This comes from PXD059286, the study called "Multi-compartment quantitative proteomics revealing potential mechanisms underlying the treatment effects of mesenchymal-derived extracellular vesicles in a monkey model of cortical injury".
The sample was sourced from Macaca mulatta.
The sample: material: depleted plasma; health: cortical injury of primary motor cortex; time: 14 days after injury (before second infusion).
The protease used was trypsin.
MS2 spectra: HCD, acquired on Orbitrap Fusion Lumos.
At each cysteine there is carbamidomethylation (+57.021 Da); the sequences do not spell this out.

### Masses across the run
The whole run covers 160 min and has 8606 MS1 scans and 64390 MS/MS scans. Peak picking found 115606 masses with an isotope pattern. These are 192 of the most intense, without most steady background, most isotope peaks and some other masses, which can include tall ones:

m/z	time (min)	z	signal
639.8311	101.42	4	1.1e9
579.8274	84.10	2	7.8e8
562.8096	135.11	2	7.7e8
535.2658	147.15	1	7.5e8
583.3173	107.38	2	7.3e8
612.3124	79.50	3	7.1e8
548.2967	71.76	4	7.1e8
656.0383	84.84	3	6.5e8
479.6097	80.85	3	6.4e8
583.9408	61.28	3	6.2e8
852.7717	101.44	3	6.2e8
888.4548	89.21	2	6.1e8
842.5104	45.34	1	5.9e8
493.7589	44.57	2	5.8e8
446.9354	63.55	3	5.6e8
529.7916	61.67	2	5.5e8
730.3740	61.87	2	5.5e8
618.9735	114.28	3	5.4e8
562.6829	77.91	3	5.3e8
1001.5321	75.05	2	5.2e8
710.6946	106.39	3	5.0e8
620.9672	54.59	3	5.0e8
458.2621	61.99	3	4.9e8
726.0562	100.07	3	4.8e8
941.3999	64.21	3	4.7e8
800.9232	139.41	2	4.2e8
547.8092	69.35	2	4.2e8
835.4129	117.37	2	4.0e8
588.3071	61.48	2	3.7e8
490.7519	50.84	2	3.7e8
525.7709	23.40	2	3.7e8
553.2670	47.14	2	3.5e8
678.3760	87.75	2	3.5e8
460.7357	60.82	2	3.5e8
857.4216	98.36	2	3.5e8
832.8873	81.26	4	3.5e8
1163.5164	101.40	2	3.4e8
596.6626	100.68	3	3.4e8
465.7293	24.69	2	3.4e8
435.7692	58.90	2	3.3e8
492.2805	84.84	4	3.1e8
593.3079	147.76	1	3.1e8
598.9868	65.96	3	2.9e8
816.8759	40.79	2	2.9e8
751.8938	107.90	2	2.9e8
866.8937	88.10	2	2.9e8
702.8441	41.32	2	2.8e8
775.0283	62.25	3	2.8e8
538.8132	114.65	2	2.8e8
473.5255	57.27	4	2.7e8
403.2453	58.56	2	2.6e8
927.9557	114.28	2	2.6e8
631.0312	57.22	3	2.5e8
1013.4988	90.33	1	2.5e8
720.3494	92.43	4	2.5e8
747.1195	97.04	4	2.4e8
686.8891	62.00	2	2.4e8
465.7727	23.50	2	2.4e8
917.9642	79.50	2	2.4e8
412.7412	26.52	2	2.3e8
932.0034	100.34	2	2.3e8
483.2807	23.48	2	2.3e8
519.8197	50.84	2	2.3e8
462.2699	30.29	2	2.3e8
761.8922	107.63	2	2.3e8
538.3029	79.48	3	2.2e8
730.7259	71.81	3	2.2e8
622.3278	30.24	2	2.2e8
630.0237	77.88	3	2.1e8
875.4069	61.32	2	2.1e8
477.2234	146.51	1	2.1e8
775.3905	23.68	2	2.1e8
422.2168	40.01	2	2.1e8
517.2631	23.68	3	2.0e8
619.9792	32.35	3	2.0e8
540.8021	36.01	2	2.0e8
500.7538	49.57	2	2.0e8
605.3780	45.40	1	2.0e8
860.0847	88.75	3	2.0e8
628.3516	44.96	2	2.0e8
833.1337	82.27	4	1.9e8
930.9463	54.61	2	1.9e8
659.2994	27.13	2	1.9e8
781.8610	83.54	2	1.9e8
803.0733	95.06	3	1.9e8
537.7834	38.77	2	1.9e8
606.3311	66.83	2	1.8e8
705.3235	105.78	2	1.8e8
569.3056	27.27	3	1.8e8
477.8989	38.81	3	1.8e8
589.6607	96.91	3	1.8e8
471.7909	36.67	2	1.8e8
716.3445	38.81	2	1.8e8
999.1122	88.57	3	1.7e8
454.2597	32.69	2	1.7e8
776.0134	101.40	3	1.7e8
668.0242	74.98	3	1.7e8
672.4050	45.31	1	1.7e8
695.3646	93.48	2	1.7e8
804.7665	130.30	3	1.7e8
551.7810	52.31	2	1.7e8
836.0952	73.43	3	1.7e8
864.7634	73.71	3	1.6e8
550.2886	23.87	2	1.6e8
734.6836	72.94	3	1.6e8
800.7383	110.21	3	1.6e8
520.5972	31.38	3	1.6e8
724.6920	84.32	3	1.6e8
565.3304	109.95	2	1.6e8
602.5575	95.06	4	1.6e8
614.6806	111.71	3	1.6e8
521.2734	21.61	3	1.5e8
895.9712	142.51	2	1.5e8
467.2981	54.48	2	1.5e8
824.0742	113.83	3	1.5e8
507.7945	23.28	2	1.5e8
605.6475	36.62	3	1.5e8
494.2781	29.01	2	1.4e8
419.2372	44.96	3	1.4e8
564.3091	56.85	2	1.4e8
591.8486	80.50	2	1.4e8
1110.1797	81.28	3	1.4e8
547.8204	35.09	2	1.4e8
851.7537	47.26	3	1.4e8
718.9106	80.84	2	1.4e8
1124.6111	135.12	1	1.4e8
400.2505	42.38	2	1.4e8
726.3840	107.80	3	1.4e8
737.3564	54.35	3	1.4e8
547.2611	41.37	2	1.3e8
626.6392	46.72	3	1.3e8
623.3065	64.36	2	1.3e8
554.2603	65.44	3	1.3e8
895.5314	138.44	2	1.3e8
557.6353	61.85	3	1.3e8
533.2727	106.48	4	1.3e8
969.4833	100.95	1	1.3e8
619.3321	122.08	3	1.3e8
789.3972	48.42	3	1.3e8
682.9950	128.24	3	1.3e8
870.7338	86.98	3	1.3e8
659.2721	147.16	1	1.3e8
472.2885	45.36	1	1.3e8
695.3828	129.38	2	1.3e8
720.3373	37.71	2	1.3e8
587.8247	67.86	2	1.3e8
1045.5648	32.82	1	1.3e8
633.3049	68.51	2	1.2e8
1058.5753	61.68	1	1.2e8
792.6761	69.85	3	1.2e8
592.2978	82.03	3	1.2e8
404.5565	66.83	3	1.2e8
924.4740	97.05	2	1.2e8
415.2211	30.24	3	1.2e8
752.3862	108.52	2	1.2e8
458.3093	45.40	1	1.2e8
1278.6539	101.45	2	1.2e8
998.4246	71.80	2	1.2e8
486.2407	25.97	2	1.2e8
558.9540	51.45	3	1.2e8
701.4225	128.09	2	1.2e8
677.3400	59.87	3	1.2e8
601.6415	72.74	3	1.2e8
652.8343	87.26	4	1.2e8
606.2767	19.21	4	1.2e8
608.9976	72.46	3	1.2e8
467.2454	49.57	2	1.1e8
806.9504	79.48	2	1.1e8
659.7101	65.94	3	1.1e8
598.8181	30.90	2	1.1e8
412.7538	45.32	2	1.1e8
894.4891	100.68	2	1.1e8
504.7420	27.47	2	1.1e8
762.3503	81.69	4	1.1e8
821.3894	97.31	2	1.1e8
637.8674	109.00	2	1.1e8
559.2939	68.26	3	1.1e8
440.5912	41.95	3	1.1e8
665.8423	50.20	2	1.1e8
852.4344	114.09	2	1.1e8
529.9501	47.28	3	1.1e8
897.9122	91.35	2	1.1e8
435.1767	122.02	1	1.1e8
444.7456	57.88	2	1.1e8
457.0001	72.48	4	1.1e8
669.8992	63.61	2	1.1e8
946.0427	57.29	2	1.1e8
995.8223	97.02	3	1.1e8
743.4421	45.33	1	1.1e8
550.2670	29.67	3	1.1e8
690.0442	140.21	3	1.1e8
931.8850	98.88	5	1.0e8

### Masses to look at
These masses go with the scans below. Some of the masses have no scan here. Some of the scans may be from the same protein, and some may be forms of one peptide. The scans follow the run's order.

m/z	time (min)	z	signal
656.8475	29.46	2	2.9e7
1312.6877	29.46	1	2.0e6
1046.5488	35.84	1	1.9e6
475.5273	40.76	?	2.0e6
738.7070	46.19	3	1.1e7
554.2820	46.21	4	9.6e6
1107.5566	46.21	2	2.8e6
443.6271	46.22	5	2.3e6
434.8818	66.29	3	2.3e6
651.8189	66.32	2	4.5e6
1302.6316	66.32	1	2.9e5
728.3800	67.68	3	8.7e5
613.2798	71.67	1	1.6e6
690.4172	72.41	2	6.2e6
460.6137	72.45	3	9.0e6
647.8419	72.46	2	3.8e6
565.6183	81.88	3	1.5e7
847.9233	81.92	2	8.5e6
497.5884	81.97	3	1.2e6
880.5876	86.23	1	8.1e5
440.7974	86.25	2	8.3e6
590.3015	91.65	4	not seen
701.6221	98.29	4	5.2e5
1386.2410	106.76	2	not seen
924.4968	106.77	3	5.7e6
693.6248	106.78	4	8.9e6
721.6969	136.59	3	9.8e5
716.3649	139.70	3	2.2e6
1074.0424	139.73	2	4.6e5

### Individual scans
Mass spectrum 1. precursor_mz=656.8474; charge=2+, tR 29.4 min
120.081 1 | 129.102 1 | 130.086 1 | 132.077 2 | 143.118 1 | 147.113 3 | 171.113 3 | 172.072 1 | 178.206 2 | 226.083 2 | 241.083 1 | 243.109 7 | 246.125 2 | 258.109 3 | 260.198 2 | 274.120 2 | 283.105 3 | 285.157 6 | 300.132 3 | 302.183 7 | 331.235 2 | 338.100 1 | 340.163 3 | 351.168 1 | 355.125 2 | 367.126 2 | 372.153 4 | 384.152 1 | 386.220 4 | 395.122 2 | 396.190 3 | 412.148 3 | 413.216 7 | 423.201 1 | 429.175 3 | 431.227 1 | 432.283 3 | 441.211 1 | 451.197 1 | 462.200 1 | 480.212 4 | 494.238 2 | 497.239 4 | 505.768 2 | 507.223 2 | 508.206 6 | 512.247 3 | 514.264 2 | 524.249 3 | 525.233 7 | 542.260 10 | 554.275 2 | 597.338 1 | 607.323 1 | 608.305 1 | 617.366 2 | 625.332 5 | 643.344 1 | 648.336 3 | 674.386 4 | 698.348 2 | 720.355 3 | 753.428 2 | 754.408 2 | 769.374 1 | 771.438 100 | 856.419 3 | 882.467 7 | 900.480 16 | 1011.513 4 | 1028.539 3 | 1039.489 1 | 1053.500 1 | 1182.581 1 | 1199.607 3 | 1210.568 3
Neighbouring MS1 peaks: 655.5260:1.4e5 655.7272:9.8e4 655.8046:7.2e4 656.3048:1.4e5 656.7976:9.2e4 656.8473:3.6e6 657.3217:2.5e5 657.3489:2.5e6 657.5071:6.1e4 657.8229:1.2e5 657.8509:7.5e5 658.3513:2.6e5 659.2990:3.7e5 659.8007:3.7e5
Candidate: LGNQEPGGQTALK, probability 0.99
Source protein: Serpin family F member 2 (SERPINF2, F7BTD3)
Labelled peaks: 771.438 [y8]; 900.480 [y9]; 542.260 [b5]; 525.233 [b5-NH3]; 882.467 [y9-H2O]; 413.216 [b4]; 243.109 [NQ internal]; 285.157 [b3]; 674.386 [y7]; 372.153 [NQE internal]; 1011.513 [y10-NH3]; 386.220 [y8²⁺]; 432.283 [y4]; 396.190 [b4-NH3]; 429.175 [GNQE internal]; 300.132 [GNQ internal]; 1199.607 [y12]; 147.113 [y1]; 1028.539 [y10]; 340.163 [PGGQ internal]; 258.109 [QE internal]; 512.247 [PGGQTA internal]; 171.113 [b2]; 524.249 [b5-H2O]; 648.336 [precursor-NH3²⁺]; 505.768 [y10-H2O²⁺]; 331.235 [y3]; 514.264 [a5]; 260.198 [y2]; 617.366 [y6]; 753.428 [y8-H2O]; 754.408 [y8-NH3]; 441.211 [PGGQT internal]; 129.102 [y1-H2O]; 172.072 [GN internal]; 130.086 [y1-NH3]; 1182.581 [y12-NH3]; 143.118 [a2]; 1053.500 [b11]

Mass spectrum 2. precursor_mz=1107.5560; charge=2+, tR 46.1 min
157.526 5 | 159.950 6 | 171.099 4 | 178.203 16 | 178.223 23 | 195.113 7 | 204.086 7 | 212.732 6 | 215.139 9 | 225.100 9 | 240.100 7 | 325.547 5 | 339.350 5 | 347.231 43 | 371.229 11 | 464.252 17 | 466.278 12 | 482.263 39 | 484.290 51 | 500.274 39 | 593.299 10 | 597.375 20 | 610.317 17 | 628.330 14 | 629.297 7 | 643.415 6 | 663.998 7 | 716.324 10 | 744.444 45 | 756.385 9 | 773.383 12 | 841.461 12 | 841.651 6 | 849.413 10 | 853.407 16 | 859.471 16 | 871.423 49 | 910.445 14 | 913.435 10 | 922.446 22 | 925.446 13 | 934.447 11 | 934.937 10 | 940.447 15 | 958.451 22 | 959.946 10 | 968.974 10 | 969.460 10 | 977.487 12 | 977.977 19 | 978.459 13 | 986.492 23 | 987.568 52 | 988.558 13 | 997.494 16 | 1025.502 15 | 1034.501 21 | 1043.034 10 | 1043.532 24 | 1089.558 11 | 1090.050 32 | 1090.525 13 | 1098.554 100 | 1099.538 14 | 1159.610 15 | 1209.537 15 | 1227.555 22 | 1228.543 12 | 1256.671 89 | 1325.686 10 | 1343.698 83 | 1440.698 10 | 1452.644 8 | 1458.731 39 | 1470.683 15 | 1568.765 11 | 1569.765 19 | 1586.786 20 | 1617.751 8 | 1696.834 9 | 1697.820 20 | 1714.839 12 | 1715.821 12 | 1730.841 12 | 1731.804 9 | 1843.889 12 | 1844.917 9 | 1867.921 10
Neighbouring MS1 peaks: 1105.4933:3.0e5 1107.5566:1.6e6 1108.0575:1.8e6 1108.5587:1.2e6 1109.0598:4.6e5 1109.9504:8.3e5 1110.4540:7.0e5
Candidate: ELKEQQDSPGDKDFLHSLK, probability 0.99
Source protein: Serpin family F member 2 (SERPINF2, F7BTD3)
Labelled peaks: 1098.554 [precursor-H2O²⁺]; 1256.671 [y11]; 1343.698 [y12]; 987.568 [y8]; 484.290 [y4]; 871.423 [b7]; 744.444 [y6]; 347.231 [y3]; 482.263 [b4-H2O]; 500.274 [b4]; 1458.731 [y13]; 986.492 [y17²⁺]; 922.446 [y16²⁺]; 958.451 [b8]; 1227.555 [b11]; 1034.501 [b18²⁺]; 597.375 [y5]; 1586.786 [y14]; 1697.820 [y15-NH3]; 1569.765 [y14-NH3]; 977.977 [b17²⁺]; 610.317 [b5-H2O]; 853.407 [b7-H2O]; 859.471 [y7]; 1159.610 [y10]; 1025.502 [b18-H2O²⁺]; 940.447 [b8-H2O]; 1470.683 [b13]; 1209.537 [b11-H2O]; 628.330 [b5]; 925.446 [b16-H2O²⁺]; 977.487 [y17-H2O²⁺]; 841.461 [y7-H2O]; 1714.839 [y15]; 466.278 [y4-H2O]; 1843.889 [y16]; 1730.841 [b15]; 934.447 [b16²⁺]; 1568.765 [y14-H2O]; 371.229 [b3]; 968.974 [b17-H2O²⁺]; 1440.698 [y13-H2O]; 969.460 [b17-NH3²⁺]; 1325.686 [y12-H2O]; 849.413 [y15-NH3²⁺]; 913.435 [y16-H2O²⁺]; 1043.034 [y18²⁺]; 756.385 [b6]; 215.139 [a2]; 225.100 [HS internal]; 1696.834 [y15-H2O]; 1617.751 [b14]

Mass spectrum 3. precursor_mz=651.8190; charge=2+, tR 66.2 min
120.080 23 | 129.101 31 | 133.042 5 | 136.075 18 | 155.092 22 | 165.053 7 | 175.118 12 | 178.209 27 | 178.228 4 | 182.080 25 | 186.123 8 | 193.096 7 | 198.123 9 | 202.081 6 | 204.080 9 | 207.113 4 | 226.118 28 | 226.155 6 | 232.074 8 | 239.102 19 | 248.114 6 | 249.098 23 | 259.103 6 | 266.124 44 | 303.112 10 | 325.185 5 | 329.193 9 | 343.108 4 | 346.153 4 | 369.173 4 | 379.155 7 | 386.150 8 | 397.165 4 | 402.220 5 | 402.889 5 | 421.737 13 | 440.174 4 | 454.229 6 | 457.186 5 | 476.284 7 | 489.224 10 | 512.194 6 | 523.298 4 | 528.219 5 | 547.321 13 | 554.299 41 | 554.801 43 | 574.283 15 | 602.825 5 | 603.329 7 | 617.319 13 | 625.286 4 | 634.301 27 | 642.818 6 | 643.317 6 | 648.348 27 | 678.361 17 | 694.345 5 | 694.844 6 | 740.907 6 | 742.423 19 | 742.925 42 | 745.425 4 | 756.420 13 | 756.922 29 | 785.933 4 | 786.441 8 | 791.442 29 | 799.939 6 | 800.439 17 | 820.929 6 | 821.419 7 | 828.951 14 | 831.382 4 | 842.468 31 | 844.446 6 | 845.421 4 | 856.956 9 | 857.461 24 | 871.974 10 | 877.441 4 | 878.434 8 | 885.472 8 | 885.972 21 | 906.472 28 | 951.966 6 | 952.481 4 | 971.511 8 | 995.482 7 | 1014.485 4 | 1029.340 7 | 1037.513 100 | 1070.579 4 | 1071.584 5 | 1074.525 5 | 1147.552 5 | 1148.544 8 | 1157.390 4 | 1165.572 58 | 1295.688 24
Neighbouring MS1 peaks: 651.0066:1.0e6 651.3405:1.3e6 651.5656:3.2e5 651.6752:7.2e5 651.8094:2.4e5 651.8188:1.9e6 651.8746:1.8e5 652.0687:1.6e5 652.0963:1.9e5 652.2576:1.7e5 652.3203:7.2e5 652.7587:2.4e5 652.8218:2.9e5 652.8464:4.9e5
Candidate: HQMDLMATLSR, probability 0.99
Source protein: Serpin family F member 2 (SERPINF2, F7BTD3)
Labelled peaks: 1037.513 [y9]; 1165.572 [y10]; 266.124 [b2]; 791.442 [y7]; 906.472 [y8]; 249.098 [b2-NH3]; 678.361 [y6]; 574.283 [y10-H2O²⁺]; 547.321 [y5]; 175.118 [y1]; 1148.544 [y10-NH3]; 476.284 [y4]; 379.155 [b3-H2O]; 248.114 [b2-H2O]; 643.317 [precursor-H2O²⁺ 13C]; 512.194 [b4]; 642.818 [precursor-H2O²⁺]; 1147.552 [y10-H2O]; 369.173 [a3]; 397.165 [b3]

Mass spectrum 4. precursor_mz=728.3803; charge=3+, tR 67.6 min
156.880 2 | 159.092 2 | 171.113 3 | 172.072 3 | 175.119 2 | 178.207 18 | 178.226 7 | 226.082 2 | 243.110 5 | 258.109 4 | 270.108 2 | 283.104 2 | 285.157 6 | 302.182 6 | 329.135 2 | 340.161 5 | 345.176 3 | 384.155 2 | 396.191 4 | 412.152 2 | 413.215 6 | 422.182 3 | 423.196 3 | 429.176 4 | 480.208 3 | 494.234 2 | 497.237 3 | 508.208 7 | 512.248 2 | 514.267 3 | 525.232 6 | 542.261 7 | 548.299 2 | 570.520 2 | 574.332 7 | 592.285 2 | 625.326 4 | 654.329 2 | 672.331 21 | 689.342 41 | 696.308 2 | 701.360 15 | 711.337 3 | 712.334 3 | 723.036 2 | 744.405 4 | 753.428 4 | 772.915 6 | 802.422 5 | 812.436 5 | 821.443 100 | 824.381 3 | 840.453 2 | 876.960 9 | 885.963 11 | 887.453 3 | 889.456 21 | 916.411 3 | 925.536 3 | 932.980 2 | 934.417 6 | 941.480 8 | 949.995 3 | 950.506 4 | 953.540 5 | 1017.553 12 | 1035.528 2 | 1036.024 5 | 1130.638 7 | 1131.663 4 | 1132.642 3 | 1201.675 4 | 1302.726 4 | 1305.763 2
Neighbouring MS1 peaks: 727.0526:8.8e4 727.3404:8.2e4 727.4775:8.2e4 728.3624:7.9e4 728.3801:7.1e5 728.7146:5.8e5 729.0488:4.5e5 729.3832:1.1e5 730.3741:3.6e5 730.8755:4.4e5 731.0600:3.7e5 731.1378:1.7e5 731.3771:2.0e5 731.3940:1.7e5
Compared with scan 1, the neutral mass is about 870.44 Da heavier. Shared peaks include scan 1's b2, b3, b4 and b5. Shifted by that mass, divided by the ion's charge: scan 1's y1 to 1017.553 (y9 here), y2 to 1130.638 (y10 here), y3 to 1201.675 (y11 here), y4 to 1302.726 (y12 here), y8²⁺ to 821.443 (y16²⁺ here).
Candidate: LGNQEPGGQTALKSLPGICSR, probability 0.99
Source protein: a variant or close relative of Serpin family F member 2 (SERPINF2, F7BTD3)
Labelled peaks: 821.443 [y16²⁺]; 689.342 [y6]; 889.456 [y8]; 1017.553 [y9]; 885.963 [y17²⁺]; 876.960 [y17-H2O²⁺]; 941.480 [y18-NH3²⁺]; 542.261 [b5]; 1130.638 [y10]; 525.232 [b5-NH3]; 413.215 [b4]; 285.157 [b3]; 772.915 [y15²⁺]; 1036.024 [y20²⁺ 13C]; 802.422 [y7]; 243.110 [NQ internal]; 812.436 [y16-H2O²⁺]; 340.161 [PGGQ internal]; 258.109 [QE internal]; 396.191 [b4-NH3]; 1201.675 [y11]; 744.405 [y14²⁺]; 1302.726 [y12]; 429.176 [GNQE internal]; 171.113 [b2]; 345.176 [y6²⁺]; 514.267 [a5]; 422.182 [y3]; 949.995 [y18²⁺]; 172.072 [GN internal]; 1035.528 [y20²⁺]; 512.248 [PGGQTA internal]; 592.285 [y5]; 175.119 [y1]

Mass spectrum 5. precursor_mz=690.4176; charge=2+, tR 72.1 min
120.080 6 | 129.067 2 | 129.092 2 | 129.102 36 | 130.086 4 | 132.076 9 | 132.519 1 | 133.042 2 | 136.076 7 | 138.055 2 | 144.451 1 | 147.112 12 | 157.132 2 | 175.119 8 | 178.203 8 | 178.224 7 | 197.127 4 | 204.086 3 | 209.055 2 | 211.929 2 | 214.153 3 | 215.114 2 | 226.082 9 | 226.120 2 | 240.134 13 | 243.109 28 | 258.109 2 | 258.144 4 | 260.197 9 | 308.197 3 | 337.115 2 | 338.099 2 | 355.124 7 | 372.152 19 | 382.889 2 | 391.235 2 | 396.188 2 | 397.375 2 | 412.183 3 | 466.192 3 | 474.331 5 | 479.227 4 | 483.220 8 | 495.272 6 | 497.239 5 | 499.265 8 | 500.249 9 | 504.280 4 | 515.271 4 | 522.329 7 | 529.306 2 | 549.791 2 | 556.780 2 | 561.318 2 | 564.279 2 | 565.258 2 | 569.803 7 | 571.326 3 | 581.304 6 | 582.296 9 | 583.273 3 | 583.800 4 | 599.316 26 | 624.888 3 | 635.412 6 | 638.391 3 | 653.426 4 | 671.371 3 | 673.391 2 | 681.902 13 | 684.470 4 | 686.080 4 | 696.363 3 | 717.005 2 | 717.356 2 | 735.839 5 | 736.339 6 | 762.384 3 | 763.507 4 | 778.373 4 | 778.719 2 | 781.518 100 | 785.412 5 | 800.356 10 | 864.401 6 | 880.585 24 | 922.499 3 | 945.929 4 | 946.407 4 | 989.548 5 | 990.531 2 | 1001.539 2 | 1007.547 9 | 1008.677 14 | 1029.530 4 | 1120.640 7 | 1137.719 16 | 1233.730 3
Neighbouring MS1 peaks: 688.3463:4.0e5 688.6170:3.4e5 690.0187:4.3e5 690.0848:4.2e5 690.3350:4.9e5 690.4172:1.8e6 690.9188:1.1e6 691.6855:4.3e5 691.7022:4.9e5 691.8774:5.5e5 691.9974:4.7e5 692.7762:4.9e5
Candidate: NQEKVPPLTLLK, probability 0.99
Source protein: Serpin family F member 2 (SERPINF2, F7BTD3)
Labelled peaks: 781.518 [y7]; 129.102 [y1-H2O]; 243.109 [b2]; 599.316 [b5]; 880.585 [y8]; 372.152 [b3]; 1137.719 [y10]; 1008.677 [y9]; 681.902 [precursor-NH3²⁺]; 240.134 [EK-H2O internal]; 147.112 [y1]; 260.197 [y2]; 226.082 [b2-NH3]; 582.296 [b5-NH3]; 500.249 [b4]; 1007.547 [b9]; 483.220 [b4-NH3]; 1120.640 [b10]; 522.329 [PPLTL internal]; 355.124 [b3-NH3]; 581.304 [b5-H2O]; 635.412 [PPLTLL internal]; 495.272 [b9-H2O²⁺]; 989.548 [b9-H2O]; 474.331 [y4]; 130.086 [y1-NH3]; 258.144 [EK internal]; 504.280 [b9²⁺]; 763.507 [y7-H2O]; 197.127 [VP internal]; 684.470 [y6]; 308.197 [PPL internal]; 1233.730 [b11]; 624.888 [y11-NH3²⁺]; 696.363 [b6]; 990.531 [b9-NH3]; 258.109 [QE internal]; 215.114 [a2]

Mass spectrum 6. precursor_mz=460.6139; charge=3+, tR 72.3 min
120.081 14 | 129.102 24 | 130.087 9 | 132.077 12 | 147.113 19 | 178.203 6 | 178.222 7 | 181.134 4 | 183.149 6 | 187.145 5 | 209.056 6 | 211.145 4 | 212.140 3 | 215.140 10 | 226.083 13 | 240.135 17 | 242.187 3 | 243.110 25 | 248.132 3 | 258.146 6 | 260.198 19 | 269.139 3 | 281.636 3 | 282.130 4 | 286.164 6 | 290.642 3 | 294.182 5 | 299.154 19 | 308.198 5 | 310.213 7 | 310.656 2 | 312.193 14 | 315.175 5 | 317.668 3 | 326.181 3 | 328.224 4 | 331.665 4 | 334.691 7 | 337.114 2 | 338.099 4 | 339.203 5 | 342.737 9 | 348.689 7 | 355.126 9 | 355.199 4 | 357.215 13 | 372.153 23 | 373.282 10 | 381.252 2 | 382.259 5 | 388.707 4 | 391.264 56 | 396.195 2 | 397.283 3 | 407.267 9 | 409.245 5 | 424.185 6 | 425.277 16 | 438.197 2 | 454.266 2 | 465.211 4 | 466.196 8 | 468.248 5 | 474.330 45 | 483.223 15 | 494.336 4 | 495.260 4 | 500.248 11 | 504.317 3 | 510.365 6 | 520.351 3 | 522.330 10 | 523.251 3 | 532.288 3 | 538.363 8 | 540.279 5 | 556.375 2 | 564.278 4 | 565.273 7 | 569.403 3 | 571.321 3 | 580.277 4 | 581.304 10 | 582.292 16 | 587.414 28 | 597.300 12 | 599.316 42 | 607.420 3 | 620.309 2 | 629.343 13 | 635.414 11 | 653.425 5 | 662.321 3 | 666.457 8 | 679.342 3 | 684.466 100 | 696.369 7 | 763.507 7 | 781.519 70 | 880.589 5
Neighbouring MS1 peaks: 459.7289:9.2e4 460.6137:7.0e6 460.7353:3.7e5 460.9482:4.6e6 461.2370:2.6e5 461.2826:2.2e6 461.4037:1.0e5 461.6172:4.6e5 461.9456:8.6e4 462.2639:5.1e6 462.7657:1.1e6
Same neutral mass as scan 5, in a different charge state and at about the same time. The peaks in common include that scan's b5, b6, y1, y2, y4, y6, y7 and y8.
Candidate: NQEKVPPLTLLK, probability 0.99
Source protein: Serpin family F member 2 (SERPINF2, F7BTD3)
Labelled peaks: 684.466 [y6]; 781.519 [y7]; 391.264 [y7²⁺]; 474.330 [y4]; 599.316 [b5]; 587.414 [y5]; 243.110 [b2]; 129.102 [y1-H2O]; 372.153 [b3]; 260.198 [y2]; 147.113 [y1]; 240.135 [EK-H2O internal]; 582.292 [b5-NH3]; 425.277 [PLTL internal]; 483.223 [b4-NH3]; 312.193 [PLT internal]; 357.215 [EKV internal]; 226.083 [b2-NH3]; 635.414 [PPLTLL internal]; 500.248 [b4]; 215.140 [LT internal]; 522.330 [PPLTL internal]; 373.282 [y3]; 581.304 [b5-H2O]; 130.087 [y1-NH3]; 342.737 [y6²⁺]; 407.267 [VPPL internal]; 355.126 [b3-NH3]; 538.363 [PLTLL internal]; 666.457 [y6-H2O]; 696.369 [b6]; 348.689 [b6²⁺]; 763.507 [y7-H2O]; 310.213 [LTL-H2O internal]; 258.146 [EK internal]; 183.149 [PL-CO internal]; 382.259 [y7-H2O²⁺]; 294.182 [VPP internal]; 880.589 [y8]; 339.203 [EKV-H2O internal]; 187.145 [y3²⁺]; 409.245 [PPLT internal]; 308.198 [PPL internal]; 211.145 [PL internal]; 328.224 [LTL internal]; 679.342 [b6-NH3]; 571.321 [a5]; 242.187 [y2-H2O]; 569.403 [y5-H2O]; 454.266 [EKVP internal]

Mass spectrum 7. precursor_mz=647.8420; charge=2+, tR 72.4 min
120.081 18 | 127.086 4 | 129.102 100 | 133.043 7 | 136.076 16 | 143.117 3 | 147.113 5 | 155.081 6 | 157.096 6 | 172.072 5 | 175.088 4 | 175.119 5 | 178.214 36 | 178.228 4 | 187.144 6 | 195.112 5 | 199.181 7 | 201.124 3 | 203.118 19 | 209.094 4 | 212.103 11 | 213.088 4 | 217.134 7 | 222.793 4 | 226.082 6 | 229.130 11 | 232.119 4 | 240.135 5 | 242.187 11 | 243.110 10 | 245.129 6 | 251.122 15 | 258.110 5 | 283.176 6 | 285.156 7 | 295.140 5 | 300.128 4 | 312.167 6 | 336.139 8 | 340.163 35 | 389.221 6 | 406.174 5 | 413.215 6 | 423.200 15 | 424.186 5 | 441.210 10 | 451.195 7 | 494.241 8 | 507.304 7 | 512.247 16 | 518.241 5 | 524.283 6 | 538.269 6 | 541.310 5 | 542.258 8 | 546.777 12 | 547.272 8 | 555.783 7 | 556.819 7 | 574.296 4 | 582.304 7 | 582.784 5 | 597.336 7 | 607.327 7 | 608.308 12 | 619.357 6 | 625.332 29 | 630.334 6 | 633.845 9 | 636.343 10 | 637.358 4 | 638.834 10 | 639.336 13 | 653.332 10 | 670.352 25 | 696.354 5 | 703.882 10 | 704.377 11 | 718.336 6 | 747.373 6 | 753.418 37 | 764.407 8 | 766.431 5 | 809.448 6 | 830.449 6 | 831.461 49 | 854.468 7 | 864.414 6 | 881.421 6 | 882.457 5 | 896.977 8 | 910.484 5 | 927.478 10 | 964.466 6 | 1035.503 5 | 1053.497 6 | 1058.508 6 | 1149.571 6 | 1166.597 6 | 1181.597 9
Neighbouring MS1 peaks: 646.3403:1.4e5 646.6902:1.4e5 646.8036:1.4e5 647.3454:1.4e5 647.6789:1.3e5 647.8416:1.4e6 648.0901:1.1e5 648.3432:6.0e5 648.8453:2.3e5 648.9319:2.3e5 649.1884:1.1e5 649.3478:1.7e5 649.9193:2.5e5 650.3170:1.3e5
Candidate: not identified

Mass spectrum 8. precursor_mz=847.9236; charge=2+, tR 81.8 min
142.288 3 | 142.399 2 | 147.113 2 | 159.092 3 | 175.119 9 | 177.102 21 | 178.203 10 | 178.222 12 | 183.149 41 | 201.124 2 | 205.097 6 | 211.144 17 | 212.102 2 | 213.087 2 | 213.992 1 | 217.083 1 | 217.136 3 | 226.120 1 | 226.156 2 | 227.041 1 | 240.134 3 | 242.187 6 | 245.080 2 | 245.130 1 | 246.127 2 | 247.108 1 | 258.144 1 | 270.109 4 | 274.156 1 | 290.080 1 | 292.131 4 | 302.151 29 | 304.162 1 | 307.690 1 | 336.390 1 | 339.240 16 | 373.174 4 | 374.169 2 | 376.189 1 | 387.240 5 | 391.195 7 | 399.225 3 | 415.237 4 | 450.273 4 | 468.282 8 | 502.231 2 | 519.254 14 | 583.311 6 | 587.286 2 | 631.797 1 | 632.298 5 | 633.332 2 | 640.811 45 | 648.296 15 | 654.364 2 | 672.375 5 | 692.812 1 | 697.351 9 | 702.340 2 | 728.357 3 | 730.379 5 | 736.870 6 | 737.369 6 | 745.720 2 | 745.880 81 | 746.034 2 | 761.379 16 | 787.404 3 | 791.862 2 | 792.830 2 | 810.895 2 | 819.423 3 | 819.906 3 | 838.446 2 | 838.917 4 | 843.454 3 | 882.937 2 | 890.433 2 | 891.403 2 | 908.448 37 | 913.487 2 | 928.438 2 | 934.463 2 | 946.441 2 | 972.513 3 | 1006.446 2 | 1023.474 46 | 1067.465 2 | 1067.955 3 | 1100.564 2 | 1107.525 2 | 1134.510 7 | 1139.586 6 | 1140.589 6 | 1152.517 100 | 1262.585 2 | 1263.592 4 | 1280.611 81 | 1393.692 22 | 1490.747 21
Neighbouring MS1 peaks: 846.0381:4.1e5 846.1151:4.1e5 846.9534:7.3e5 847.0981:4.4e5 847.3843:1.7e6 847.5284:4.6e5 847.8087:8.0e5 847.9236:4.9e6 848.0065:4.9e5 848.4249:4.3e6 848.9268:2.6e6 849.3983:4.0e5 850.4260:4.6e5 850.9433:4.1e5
Candidate: GFPIKEDFLEQSER, probability 0.99
Source protein: Serpin family F member 2 (SERPINF2, F7BTD3)
Labelled peaks: 1152.517 [y9]; 745.880 [y12²⁺]; 1280.611 [y10]; 1023.474 [y8]; 640.811 [y10²⁺]; 183.149 [PI-CO internal]; 908.448 [y7]; 302.151 [b3]; 1393.692 [y11]; 177.102 [a2]; 1490.747 [y12]; 211.144 [PI internal]; 339.240 [PIK internal]; 761.379 [y6]; 648.296 [y5]; 519.254 [y4]; 175.119 [y1]; 697.351 [y11²⁺]; 468.282 [PIKE internal]; 391.195 [y3]; 1134.510 [y9-H2O]; 737.369 [y12-NH3²⁺]; 583.311 [PIKED internal]; 736.870 [y12-H2O²⁺]; 242.187 [IK internal]; 205.097 [b2]; 672.375 [b6]; 730.379 [PIKEDF internal]; 632.298 [y10-NH3²⁺]; 387.240 [a4]; 838.917 [precursor-H2O²⁺]; 415.237 [b4]; 1263.592 [y10-NH3]; 373.174 [KED internal]; 787.404 [b7]; 217.136 [FP-CO internal]; 240.134 [KE-H2O internal]; 890.433 [y7-H2O]; 934.463 [b8]; 502.231 [y4-NH3]; 1006.446 [y8-NH3]; 654.364 [b6-H2O]; 374.169 [y3-NH3]; 810.895 [y13-NH3²⁺]; 274.156 [a3]; 304.162 [y2]; 245.130 [FP internal]; 258.144 [KE internal]; 376.189 [DFL internal]; 217.083 [SE internal]

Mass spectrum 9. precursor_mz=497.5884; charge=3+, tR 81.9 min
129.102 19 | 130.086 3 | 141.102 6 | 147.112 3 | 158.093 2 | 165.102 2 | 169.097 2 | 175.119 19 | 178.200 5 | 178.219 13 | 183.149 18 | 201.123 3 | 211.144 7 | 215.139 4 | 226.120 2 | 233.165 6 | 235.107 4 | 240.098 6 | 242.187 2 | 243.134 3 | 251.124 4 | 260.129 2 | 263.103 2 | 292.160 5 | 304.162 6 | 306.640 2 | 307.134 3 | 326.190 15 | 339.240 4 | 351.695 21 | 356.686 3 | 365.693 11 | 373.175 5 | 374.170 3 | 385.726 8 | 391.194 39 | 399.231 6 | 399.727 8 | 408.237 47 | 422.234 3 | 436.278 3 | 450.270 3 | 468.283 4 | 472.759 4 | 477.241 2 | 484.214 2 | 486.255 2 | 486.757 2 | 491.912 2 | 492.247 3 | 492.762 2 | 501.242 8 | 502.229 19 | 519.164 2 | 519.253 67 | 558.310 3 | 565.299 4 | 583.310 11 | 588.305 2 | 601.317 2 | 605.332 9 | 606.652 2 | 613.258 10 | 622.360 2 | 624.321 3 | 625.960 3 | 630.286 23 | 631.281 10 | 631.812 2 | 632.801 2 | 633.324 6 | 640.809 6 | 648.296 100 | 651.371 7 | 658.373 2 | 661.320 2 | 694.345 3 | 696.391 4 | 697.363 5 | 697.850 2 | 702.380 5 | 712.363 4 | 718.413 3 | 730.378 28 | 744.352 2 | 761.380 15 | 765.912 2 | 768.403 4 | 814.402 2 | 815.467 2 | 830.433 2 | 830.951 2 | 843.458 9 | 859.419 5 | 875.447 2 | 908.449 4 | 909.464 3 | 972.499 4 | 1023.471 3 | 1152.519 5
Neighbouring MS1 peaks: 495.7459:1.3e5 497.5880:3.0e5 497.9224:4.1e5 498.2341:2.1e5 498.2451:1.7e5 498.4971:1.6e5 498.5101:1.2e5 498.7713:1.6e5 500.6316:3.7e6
Compared with scan 8, this peptide measures about 204.09 Da lighter. The peaks in common include that scan's y3, y4, y5, y6, y7, y8, y9 and y10²⁺. Moved by the same mass: scan 8's b4 to 211.144 (b2 here), b6 to 468.283 (b4 here), b7 to 583.310 (b5 here), b8 to 730.378 (b6 here).
Candidate: PIKEDFLEQSER, probability 0.99
Source protein: Serpin family F member 2 (SERPINF2, F7BTD3)
Labelled peaks: 648.296 [y5]; 519.253 [y4]; 391.194 [y3]; 730.378 [b6]; 630.286 [y5-H2O]; 175.119 [y1]; 502.229 [y4-NH3]; 183.149 [a2]; 761.380 [y6]; 365.693 [b6²⁺]; 583.310 [b5]; 843.458 [b7]; 501.242 [y4-H2O]; 211.144 [b2]; 640.809 [y10²⁺]; 304.162 [y2]; 702.380 [a6]; 373.175 [KED internal]; 1152.519 [y9]; 292.160 [b5²⁺]; 235.107 [DF-CO internal]; 908.449 [y7]; 712.363 [b6-H2O]; 468.283 [b4]; 251.124 [y4-H2O²⁺]; 215.139 [LE-CO internal]; 972.499 [b8]; 339.240 [b3]; 565.299 [b5-H2O]; 422.234 [b7²⁺]; 492.247 [precursor-NH3³⁺ 13C]; 374.170 [y3-NH3]; 356.686 [b6-H2O²⁺]; 450.270 [b4-H2O]; 243.134 [LE internal]; 1023.471 [y8]; 486.757 [b8²⁺]; 158.093 [y1-NH3]; 491.912 [precursor-NH3³⁺]; 815.467 [a7]; 263.103 [DF internal]; 744.352 [y6-NH3]; 260.129 [y4²⁺]; 242.187 [IK internal]; 486.255 [IKED internal]

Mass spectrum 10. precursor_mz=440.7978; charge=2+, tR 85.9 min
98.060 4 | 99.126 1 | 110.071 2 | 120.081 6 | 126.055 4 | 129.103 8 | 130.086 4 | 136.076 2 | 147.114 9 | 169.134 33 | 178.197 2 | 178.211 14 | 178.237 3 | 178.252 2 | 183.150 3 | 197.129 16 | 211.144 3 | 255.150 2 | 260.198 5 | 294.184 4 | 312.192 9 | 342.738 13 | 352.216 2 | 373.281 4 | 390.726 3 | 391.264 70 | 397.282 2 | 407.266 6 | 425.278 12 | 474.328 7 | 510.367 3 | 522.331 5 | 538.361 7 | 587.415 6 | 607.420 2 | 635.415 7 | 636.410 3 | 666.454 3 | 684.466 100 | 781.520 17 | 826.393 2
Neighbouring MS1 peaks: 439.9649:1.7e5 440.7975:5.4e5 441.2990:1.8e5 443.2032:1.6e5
Compared with scan 6, the neutral mass is about 499.24 Da lighter. The peaks in common include scan 6's y2, y3, y4, y5, y6, y6²⁺, y7 and y7²⁺. Shifted by that mass: scan 6's b6 to 197.129 (b2 here).
Candidate: VPPLTLLK, probability 0.99
Source protein: Serpin family F member 2 (SERPINF2, F7BTD3)
Labelled peaks: 684.466 [y6]; 391.264 [y7²⁺]; 169.134 [a2]; 781.520 [y7]; 197.129 [b2]; 342.738 [y6²⁺]; 425.278 [PLTL internal]; 147.114 [y1]; 312.192 [PLT internal]; 129.103 [y1-H2O]; 474.328 [y4]; 635.415 [PPLTLL internal]; 538.361 [PLTLL internal]; 407.266 [b4]; 587.415 [y5]; 522.331 [PPLTL internal]; 260.198 [y2]; 373.281 [y3]; 130.086 [y1-NH3]; 294.184 [b3]; 666.454 [y6-H2O]; 183.150 [PL-CO internal]; 211.144 [PL internal]

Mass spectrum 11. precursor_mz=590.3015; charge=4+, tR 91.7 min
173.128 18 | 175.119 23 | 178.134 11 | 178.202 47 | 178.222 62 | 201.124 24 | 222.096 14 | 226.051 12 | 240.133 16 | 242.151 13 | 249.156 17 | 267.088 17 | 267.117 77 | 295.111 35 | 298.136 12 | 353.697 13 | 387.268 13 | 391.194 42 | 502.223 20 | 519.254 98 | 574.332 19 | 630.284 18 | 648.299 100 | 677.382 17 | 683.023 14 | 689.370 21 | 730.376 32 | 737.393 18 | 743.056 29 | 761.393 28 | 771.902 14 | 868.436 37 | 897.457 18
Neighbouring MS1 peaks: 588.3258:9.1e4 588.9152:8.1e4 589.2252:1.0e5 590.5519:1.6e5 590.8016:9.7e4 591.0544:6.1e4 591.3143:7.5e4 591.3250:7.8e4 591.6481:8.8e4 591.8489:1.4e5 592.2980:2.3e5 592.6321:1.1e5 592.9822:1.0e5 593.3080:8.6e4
Compared with scan 8, this peptide measures about 663.34 Da heavier. The peaks in common include that scan's y1, y3, y4, y5 and y6. Shifted by that mass: that scan's b2 to 868.436 (b7 here).
Candidate: MYLQKGFPIKEDFLEQSER, probability 0.90
Source protein: Serpin family F member 2 (SERPINF2, F7BTD3)
Labelled peaks: 648.299 [y5]; 519.254 [y4]; 267.117 [a2]; 391.194 [y3]; 868.436 [b7]; 295.111 [b2]; 730.376 [PIKEDF internal]; 743.056 [y18³⁺]; 761.393 [y6]; 175.119 [y1]; 502.223 [y4-NH3]; 630.284 [y5-H2O]; 242.151 [LQ internal]

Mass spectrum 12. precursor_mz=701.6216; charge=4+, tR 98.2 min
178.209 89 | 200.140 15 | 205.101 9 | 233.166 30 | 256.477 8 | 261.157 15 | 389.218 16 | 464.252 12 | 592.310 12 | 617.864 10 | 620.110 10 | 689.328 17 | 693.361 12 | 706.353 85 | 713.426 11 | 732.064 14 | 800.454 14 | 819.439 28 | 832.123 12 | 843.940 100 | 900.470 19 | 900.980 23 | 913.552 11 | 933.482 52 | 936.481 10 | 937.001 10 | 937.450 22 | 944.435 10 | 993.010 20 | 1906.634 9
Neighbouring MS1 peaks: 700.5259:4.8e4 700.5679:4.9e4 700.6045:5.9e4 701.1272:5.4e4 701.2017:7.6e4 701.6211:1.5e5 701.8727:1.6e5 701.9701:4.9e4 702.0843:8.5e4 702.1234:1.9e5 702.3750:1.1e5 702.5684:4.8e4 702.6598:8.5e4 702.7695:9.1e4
Candidate: LFGAKPVSLTGKQEDDLANINQW[Dioxidation]VK, probability 0.85
Source protein: Serpin family F member 2 (SERPINF2, F7BTD3)
Labelled peaks: 843.940 [b16²⁺]; 706.353 [y5]; 933.482 [y7]; 233.166 [a2]; 819.439 [y6]; 937.450 [y16-NH3²⁺]; 993.010 [b19²⁺]; 900.470 [b17²⁺]; 689.328 [y5-NH3]; 389.218 [b4]; 200.140 [AK internal]; 261.157 [b2]; 800.454 [b8]; 592.310 [y4]; 464.252 [y3]; 913.552 [b9]; 713.426 [b7]

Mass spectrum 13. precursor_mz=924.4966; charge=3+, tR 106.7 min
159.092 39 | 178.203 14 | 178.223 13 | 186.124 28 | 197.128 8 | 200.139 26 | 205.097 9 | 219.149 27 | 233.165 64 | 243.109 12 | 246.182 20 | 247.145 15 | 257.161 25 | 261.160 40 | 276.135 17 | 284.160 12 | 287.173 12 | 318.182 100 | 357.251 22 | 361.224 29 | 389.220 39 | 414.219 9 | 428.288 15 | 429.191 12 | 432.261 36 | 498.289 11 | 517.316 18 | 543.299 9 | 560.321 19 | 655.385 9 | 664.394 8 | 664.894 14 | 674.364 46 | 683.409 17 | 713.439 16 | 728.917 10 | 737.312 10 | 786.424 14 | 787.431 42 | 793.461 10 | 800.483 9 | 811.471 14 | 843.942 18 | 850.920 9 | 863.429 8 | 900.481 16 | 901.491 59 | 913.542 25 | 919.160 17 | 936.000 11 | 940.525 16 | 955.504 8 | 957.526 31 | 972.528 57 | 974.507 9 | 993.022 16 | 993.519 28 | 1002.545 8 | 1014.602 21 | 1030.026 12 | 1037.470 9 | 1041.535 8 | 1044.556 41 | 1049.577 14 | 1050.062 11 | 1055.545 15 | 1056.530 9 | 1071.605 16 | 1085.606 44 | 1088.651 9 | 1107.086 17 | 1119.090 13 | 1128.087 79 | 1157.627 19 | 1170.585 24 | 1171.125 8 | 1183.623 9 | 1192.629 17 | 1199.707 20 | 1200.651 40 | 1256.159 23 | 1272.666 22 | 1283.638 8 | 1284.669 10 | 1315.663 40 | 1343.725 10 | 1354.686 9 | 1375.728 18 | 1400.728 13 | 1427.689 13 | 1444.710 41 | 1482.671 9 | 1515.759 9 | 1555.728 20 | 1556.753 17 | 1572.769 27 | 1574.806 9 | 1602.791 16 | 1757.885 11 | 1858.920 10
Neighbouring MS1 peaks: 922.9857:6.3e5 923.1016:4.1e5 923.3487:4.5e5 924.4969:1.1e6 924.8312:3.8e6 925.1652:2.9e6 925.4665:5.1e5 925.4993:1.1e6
Compared with scan 12, the neutral mass is about 31.99 Da lighter. Recurring here: that scan's b2, b4, b7, b9, b16²⁺, b17²⁺ and b19²⁺. Shifted by that mass: that scan's y3 to 432.261, y4 to 560.321, y5 to 674.364, y7 to 901.491.
Candidate: LFGAKPVSLTGKQEDDLANINQWVK, probability 0.99
Source protein: Serpin family F member 2 (SERPINF2, F7BTD3)
Labelled peaks: 318.182 [b3]; 1128.087 [y20²⁺]; 233.165 [a2]; 901.491 [y7]; 972.528 [y8]; 674.364 [y5]; 1085.606 [y9]; 1444.710 [y12]; 1315.663 [y11]; 261.160 [b2]; 1200.651 [y10]; 389.220 [b4]; 159.092 [Imm-W]; 432.261 [y3]; 361.224 [a4]; 186.124 [GK internal]; 993.519 [b19²⁺ 13C]; 1572.769 [y13]; 200.139 [AK internal]; 257.161 [KQ internal]; 913.542 [b9]; 1256.159 [y23²⁺]; 1014.602 [b10]; 1199.707 [b12]; 246.182 [y2]; 1555.728 [y13-NH3]; 560.321 [y4]; 843.942 [b16²⁺]; 517.316 [b5]; 276.135 [FGA internal]; 713.439 [b7]; 993.022 [b19²⁺]; 900.481 [b17²⁺]; 1049.577 [b20²⁺]; 786.424 [b15²⁺]; 1119.090 [y20-H2O²⁺]; 1427.689 [y12-NH3]; 1030.026 [y18²⁺]; 284.160 [PVS internal]; 287.173 [TGK internal]; 243.109 [NQ internal]; 429.191 [NQW internal]; 1757.885 [y15]; 498.289 [PVSLT internal]; 936.000 [b18²⁺]; 1858.920 [y16]; 728.917 [b14²⁺]; 655.385 [b13-H2O²⁺]; 205.097 [FG internal]; 1183.623 [y10-NH3]; 664.394 [b13²⁺]; 197.128 [PV internal]; 955.504 [y8-NH3]

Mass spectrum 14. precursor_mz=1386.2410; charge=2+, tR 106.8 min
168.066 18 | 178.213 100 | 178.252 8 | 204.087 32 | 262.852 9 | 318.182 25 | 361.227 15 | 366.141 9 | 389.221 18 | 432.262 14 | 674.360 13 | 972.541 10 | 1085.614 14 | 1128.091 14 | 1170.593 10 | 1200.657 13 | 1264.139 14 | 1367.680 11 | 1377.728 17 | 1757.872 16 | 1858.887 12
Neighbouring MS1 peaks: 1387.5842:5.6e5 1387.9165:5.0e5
Same neutral mass as scan 13, in a different charge state and at about the same time. The peaks in common include scan 13's b4, y3, y5, y8, y9, y10, y15 and y20²⁺.
Candidate: LFGAKPVSLTGKQEDDLANINQWVK, probability 0.90
Source protein: Serpin family F member 2 (SERPINF2, F7BTD3)
Labelled peaks: 318.182 [b3]; 389.221 [b4]; 1377.728 [precursor-NH3²⁺]; 1757.872 [y15]; 361.227 [a4]; 432.262 [y3]; 1128.091 [y20²⁺]; 1085.614 [y9]; 1200.657 [y10]; 674.360 [y5]; 1170.593 [b22²⁺]; 972.541 [y8]

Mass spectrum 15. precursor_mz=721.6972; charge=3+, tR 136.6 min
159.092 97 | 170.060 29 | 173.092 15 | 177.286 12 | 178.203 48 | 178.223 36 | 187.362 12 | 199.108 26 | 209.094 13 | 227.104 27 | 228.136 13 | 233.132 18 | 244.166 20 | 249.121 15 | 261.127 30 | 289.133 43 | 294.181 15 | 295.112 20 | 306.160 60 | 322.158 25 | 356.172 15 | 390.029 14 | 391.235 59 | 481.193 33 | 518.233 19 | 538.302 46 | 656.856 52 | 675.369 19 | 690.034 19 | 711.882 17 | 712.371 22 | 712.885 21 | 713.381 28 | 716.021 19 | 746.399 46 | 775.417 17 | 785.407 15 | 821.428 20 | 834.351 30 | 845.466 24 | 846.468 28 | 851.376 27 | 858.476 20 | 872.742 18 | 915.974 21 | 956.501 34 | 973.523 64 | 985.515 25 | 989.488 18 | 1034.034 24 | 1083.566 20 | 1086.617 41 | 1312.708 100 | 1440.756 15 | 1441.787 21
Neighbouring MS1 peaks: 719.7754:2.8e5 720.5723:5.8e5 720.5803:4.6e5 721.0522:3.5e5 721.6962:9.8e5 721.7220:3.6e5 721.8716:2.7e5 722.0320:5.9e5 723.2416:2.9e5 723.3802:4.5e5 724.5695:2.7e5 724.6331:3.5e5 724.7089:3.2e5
Candidate: WFM[Oxidation]LEQPEIQVAHFPFK, probability 0.99
Source protein: Serpin family F member 2 (SERPINF2, F7BTD3)
Labelled peaks: 1312.708 [y11]; 159.092 [Imm-W]; 973.523 [y8]; 306.160 [a2]; 391.235 [y3]; 656.856 [y11²⁺]; 746.399 [y6]; 538.302 [y4]; 1086.617 [y9]; 956.501 [y8-NH3]; 481.193 [b3]; 261.127 [M[Oxidation]L internal]; 834.351 [b6-NH3]; 851.376 [b6]; 227.104 [PE internal]; 199.108 [PE-CO internal]; 845.466 [y7]; 712.371 [y12-NH3²⁺]; 295.112 [FM[Oxidation] internal]; 716.021 [precursor-NH3³⁺]; 675.369 [y5]; 233.132 [M[Oxidation]L-CO internal]; 711.882 [y12-H2O²⁺]; 785.407 [y13²⁺]; 1440.756 [y12]; 294.181 [y2]; 356.172 [AHF internal]; 228.136 [QV internal]

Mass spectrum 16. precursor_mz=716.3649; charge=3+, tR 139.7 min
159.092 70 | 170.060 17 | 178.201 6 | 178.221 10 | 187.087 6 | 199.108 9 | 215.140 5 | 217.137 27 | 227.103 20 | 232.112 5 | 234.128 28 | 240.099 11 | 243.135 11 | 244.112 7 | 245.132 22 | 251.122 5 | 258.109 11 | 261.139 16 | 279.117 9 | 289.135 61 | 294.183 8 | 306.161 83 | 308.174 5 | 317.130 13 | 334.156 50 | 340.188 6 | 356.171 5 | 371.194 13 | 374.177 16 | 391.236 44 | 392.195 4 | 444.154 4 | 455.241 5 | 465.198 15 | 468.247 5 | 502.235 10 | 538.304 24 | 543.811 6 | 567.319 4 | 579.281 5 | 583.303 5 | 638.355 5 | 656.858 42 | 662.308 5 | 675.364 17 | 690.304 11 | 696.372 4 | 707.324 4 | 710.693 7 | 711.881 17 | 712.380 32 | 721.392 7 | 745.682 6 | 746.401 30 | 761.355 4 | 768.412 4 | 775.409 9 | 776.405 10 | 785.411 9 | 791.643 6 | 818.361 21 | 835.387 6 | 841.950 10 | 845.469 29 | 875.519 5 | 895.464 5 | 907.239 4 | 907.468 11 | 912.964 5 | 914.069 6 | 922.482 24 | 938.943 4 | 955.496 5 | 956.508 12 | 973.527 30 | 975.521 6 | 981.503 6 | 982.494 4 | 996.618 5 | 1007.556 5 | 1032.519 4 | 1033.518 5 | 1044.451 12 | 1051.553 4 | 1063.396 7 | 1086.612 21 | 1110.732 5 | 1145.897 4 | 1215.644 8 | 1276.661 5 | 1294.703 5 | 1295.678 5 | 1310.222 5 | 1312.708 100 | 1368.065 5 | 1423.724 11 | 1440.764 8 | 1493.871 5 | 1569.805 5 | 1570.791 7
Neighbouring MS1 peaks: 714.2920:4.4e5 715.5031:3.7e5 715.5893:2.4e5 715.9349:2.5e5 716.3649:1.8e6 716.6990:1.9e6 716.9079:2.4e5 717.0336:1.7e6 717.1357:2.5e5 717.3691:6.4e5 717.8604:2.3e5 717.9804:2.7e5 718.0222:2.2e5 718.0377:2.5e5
Compared with scan 15, the neutral mass is about 16.00 Da lighter. Recurring here: scan 15's y6, y7, y8, y9, y11, y11²⁺, y12 and y13²⁺. Moved by the same mass: scan 15's b3 to 465.198, b6 to 835.387.
Candidate: WFMLEQPEIQVAHFPFK, probability 0.99
Source protein: Serpin family F member 2 (SERPINF2, F7BTD3)
Labelled peaks: 1312.708 [y11]; 306.161 [a2]; 159.092 [Imm-W]; 334.156 [b2]; 391.236 [y3]; 656.858 [y11²⁺]; 712.380 [y12-NH3²⁺]; 746.401 [y6]; 973.527 [y8]; 845.469 [y7]; 217.137 [ML-CO internal]; 538.304 [y4]; 245.132 [ML internal]; 818.361 [b6-NH3]; 1086.612 [y9]; 227.103 [PE internal]; 711.881 [y12-H2O²⁺]; 675.364 [y5]; 261.139 [y4-NH3²⁺]; 374.177 [MLE internal]; 465.198 [b3]; 371.194 [LEQ internal]; 1044.451 [b8-NH3]; 956.508 [y8-NH3]; 258.109 [EQ internal]; 243.135 [LE internal]; 907.468 [y15²⁺]; 240.099 [EQ-H2O internal]; 502.235 [MLEQ internal]; 841.950 [y14²⁺]; 776.405 [y13-H2O²⁺]; 279.117 [FM internal]; 785.411 [y13²⁺]; 199.108 [PE-CO internal]; 1440.764 [y12]; 294.183 [y2]; 710.693 [precursor-NH3³⁺]; 340.188 [PEI internal]; 835.387 [b6]; 543.811 [y9²⁺]; 215.140 [LE-CO internal]; 468.247 [LEQP internal]; 251.122 [FM-CO internal]; 455.241 [VAHF internal]; 1569.805 [y13]; 308.174 [VAH internal]; 356.171 [AHF internal]; 1295.678 [y11-NH3]; 1294.703 [y11-H2O]; 638.355 [PEIQVA internal]; 392.195 [FPF internal]; 707.324 [b5]; 567.319 [PEIQV internal]

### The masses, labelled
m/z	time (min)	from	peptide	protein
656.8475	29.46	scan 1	LGNQEPGGQTALK	SERPINF2
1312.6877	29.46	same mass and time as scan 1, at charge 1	LGNQEPGGQTALK	SERPINF2
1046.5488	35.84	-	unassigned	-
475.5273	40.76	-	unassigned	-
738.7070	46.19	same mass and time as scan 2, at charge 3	ELKEQQDSPGDKDFLHSLK	SERPINF2
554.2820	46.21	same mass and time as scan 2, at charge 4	ELKEQQDSPGDKDFLHSLK	SERPINF2
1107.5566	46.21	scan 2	ELKEQQDSPGDKDFLHSLK	SERPINF2
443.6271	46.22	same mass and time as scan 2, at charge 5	ELKEQQDSPGDKDFLHSLK	SERPINF2
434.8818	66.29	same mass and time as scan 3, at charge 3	HQMDLMATLSR	SERPINF2
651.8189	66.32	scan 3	HQMDLMATLSR	SERPINF2
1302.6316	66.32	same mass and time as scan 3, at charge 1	HQMDLMATLSR	SERPINF2
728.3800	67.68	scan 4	LGNQEPGGQTALKSLPGICSR	a variant or close relative of SERPINF2
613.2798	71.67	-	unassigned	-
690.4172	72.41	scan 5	NQEKVPPLTLLK	SERPINF2
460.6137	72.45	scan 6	NQEKVPPLTLLK	SERPINF2
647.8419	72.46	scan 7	unassigned	-
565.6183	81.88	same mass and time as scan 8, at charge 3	GFPIKEDFLEQSER	SERPINF2
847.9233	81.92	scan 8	GFPIKEDFLEQSER	SERPINF2
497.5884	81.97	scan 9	PIKEDFLEQSER	SERPINF2
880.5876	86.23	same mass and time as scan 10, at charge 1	VPPLTLLK	SERPINF2
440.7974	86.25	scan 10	VPPLTLLK	SERPINF2
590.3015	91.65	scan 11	MYLQKGFPIKEDFLEQSER	SERPINF2
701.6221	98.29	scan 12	LFGAKPVSLTGKQEDDLANINQW[Dioxidation]VK	SERPINF2
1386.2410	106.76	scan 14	LFGAKPVSLTGKQEDDLANINQWVK	SERPINF2
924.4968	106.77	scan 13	LFGAKPVSLTGKQEDDLANINQWVK	SERPINF2
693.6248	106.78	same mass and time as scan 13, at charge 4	LFGAKPVSLTGKQEDDLANINQWVK	SERPINF2
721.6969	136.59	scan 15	WFM[Oxidation]LEQPEIQVAHFPFK	SERPINF2
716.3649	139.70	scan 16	WFMLEQPEIQVAHFPFK	SERPINF2
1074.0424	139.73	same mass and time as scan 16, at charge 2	WFMLEQPEIQVAHFPFK	SERPINF2

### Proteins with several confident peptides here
- Scans 1, 2, 3, 4, 5, 6, 8, 9, 10, 11, 12, 13, 14, 15 and 16: 11 peptides of Serpin family F member 2 (SERPINF2, F7BTD3) or of its close relatives.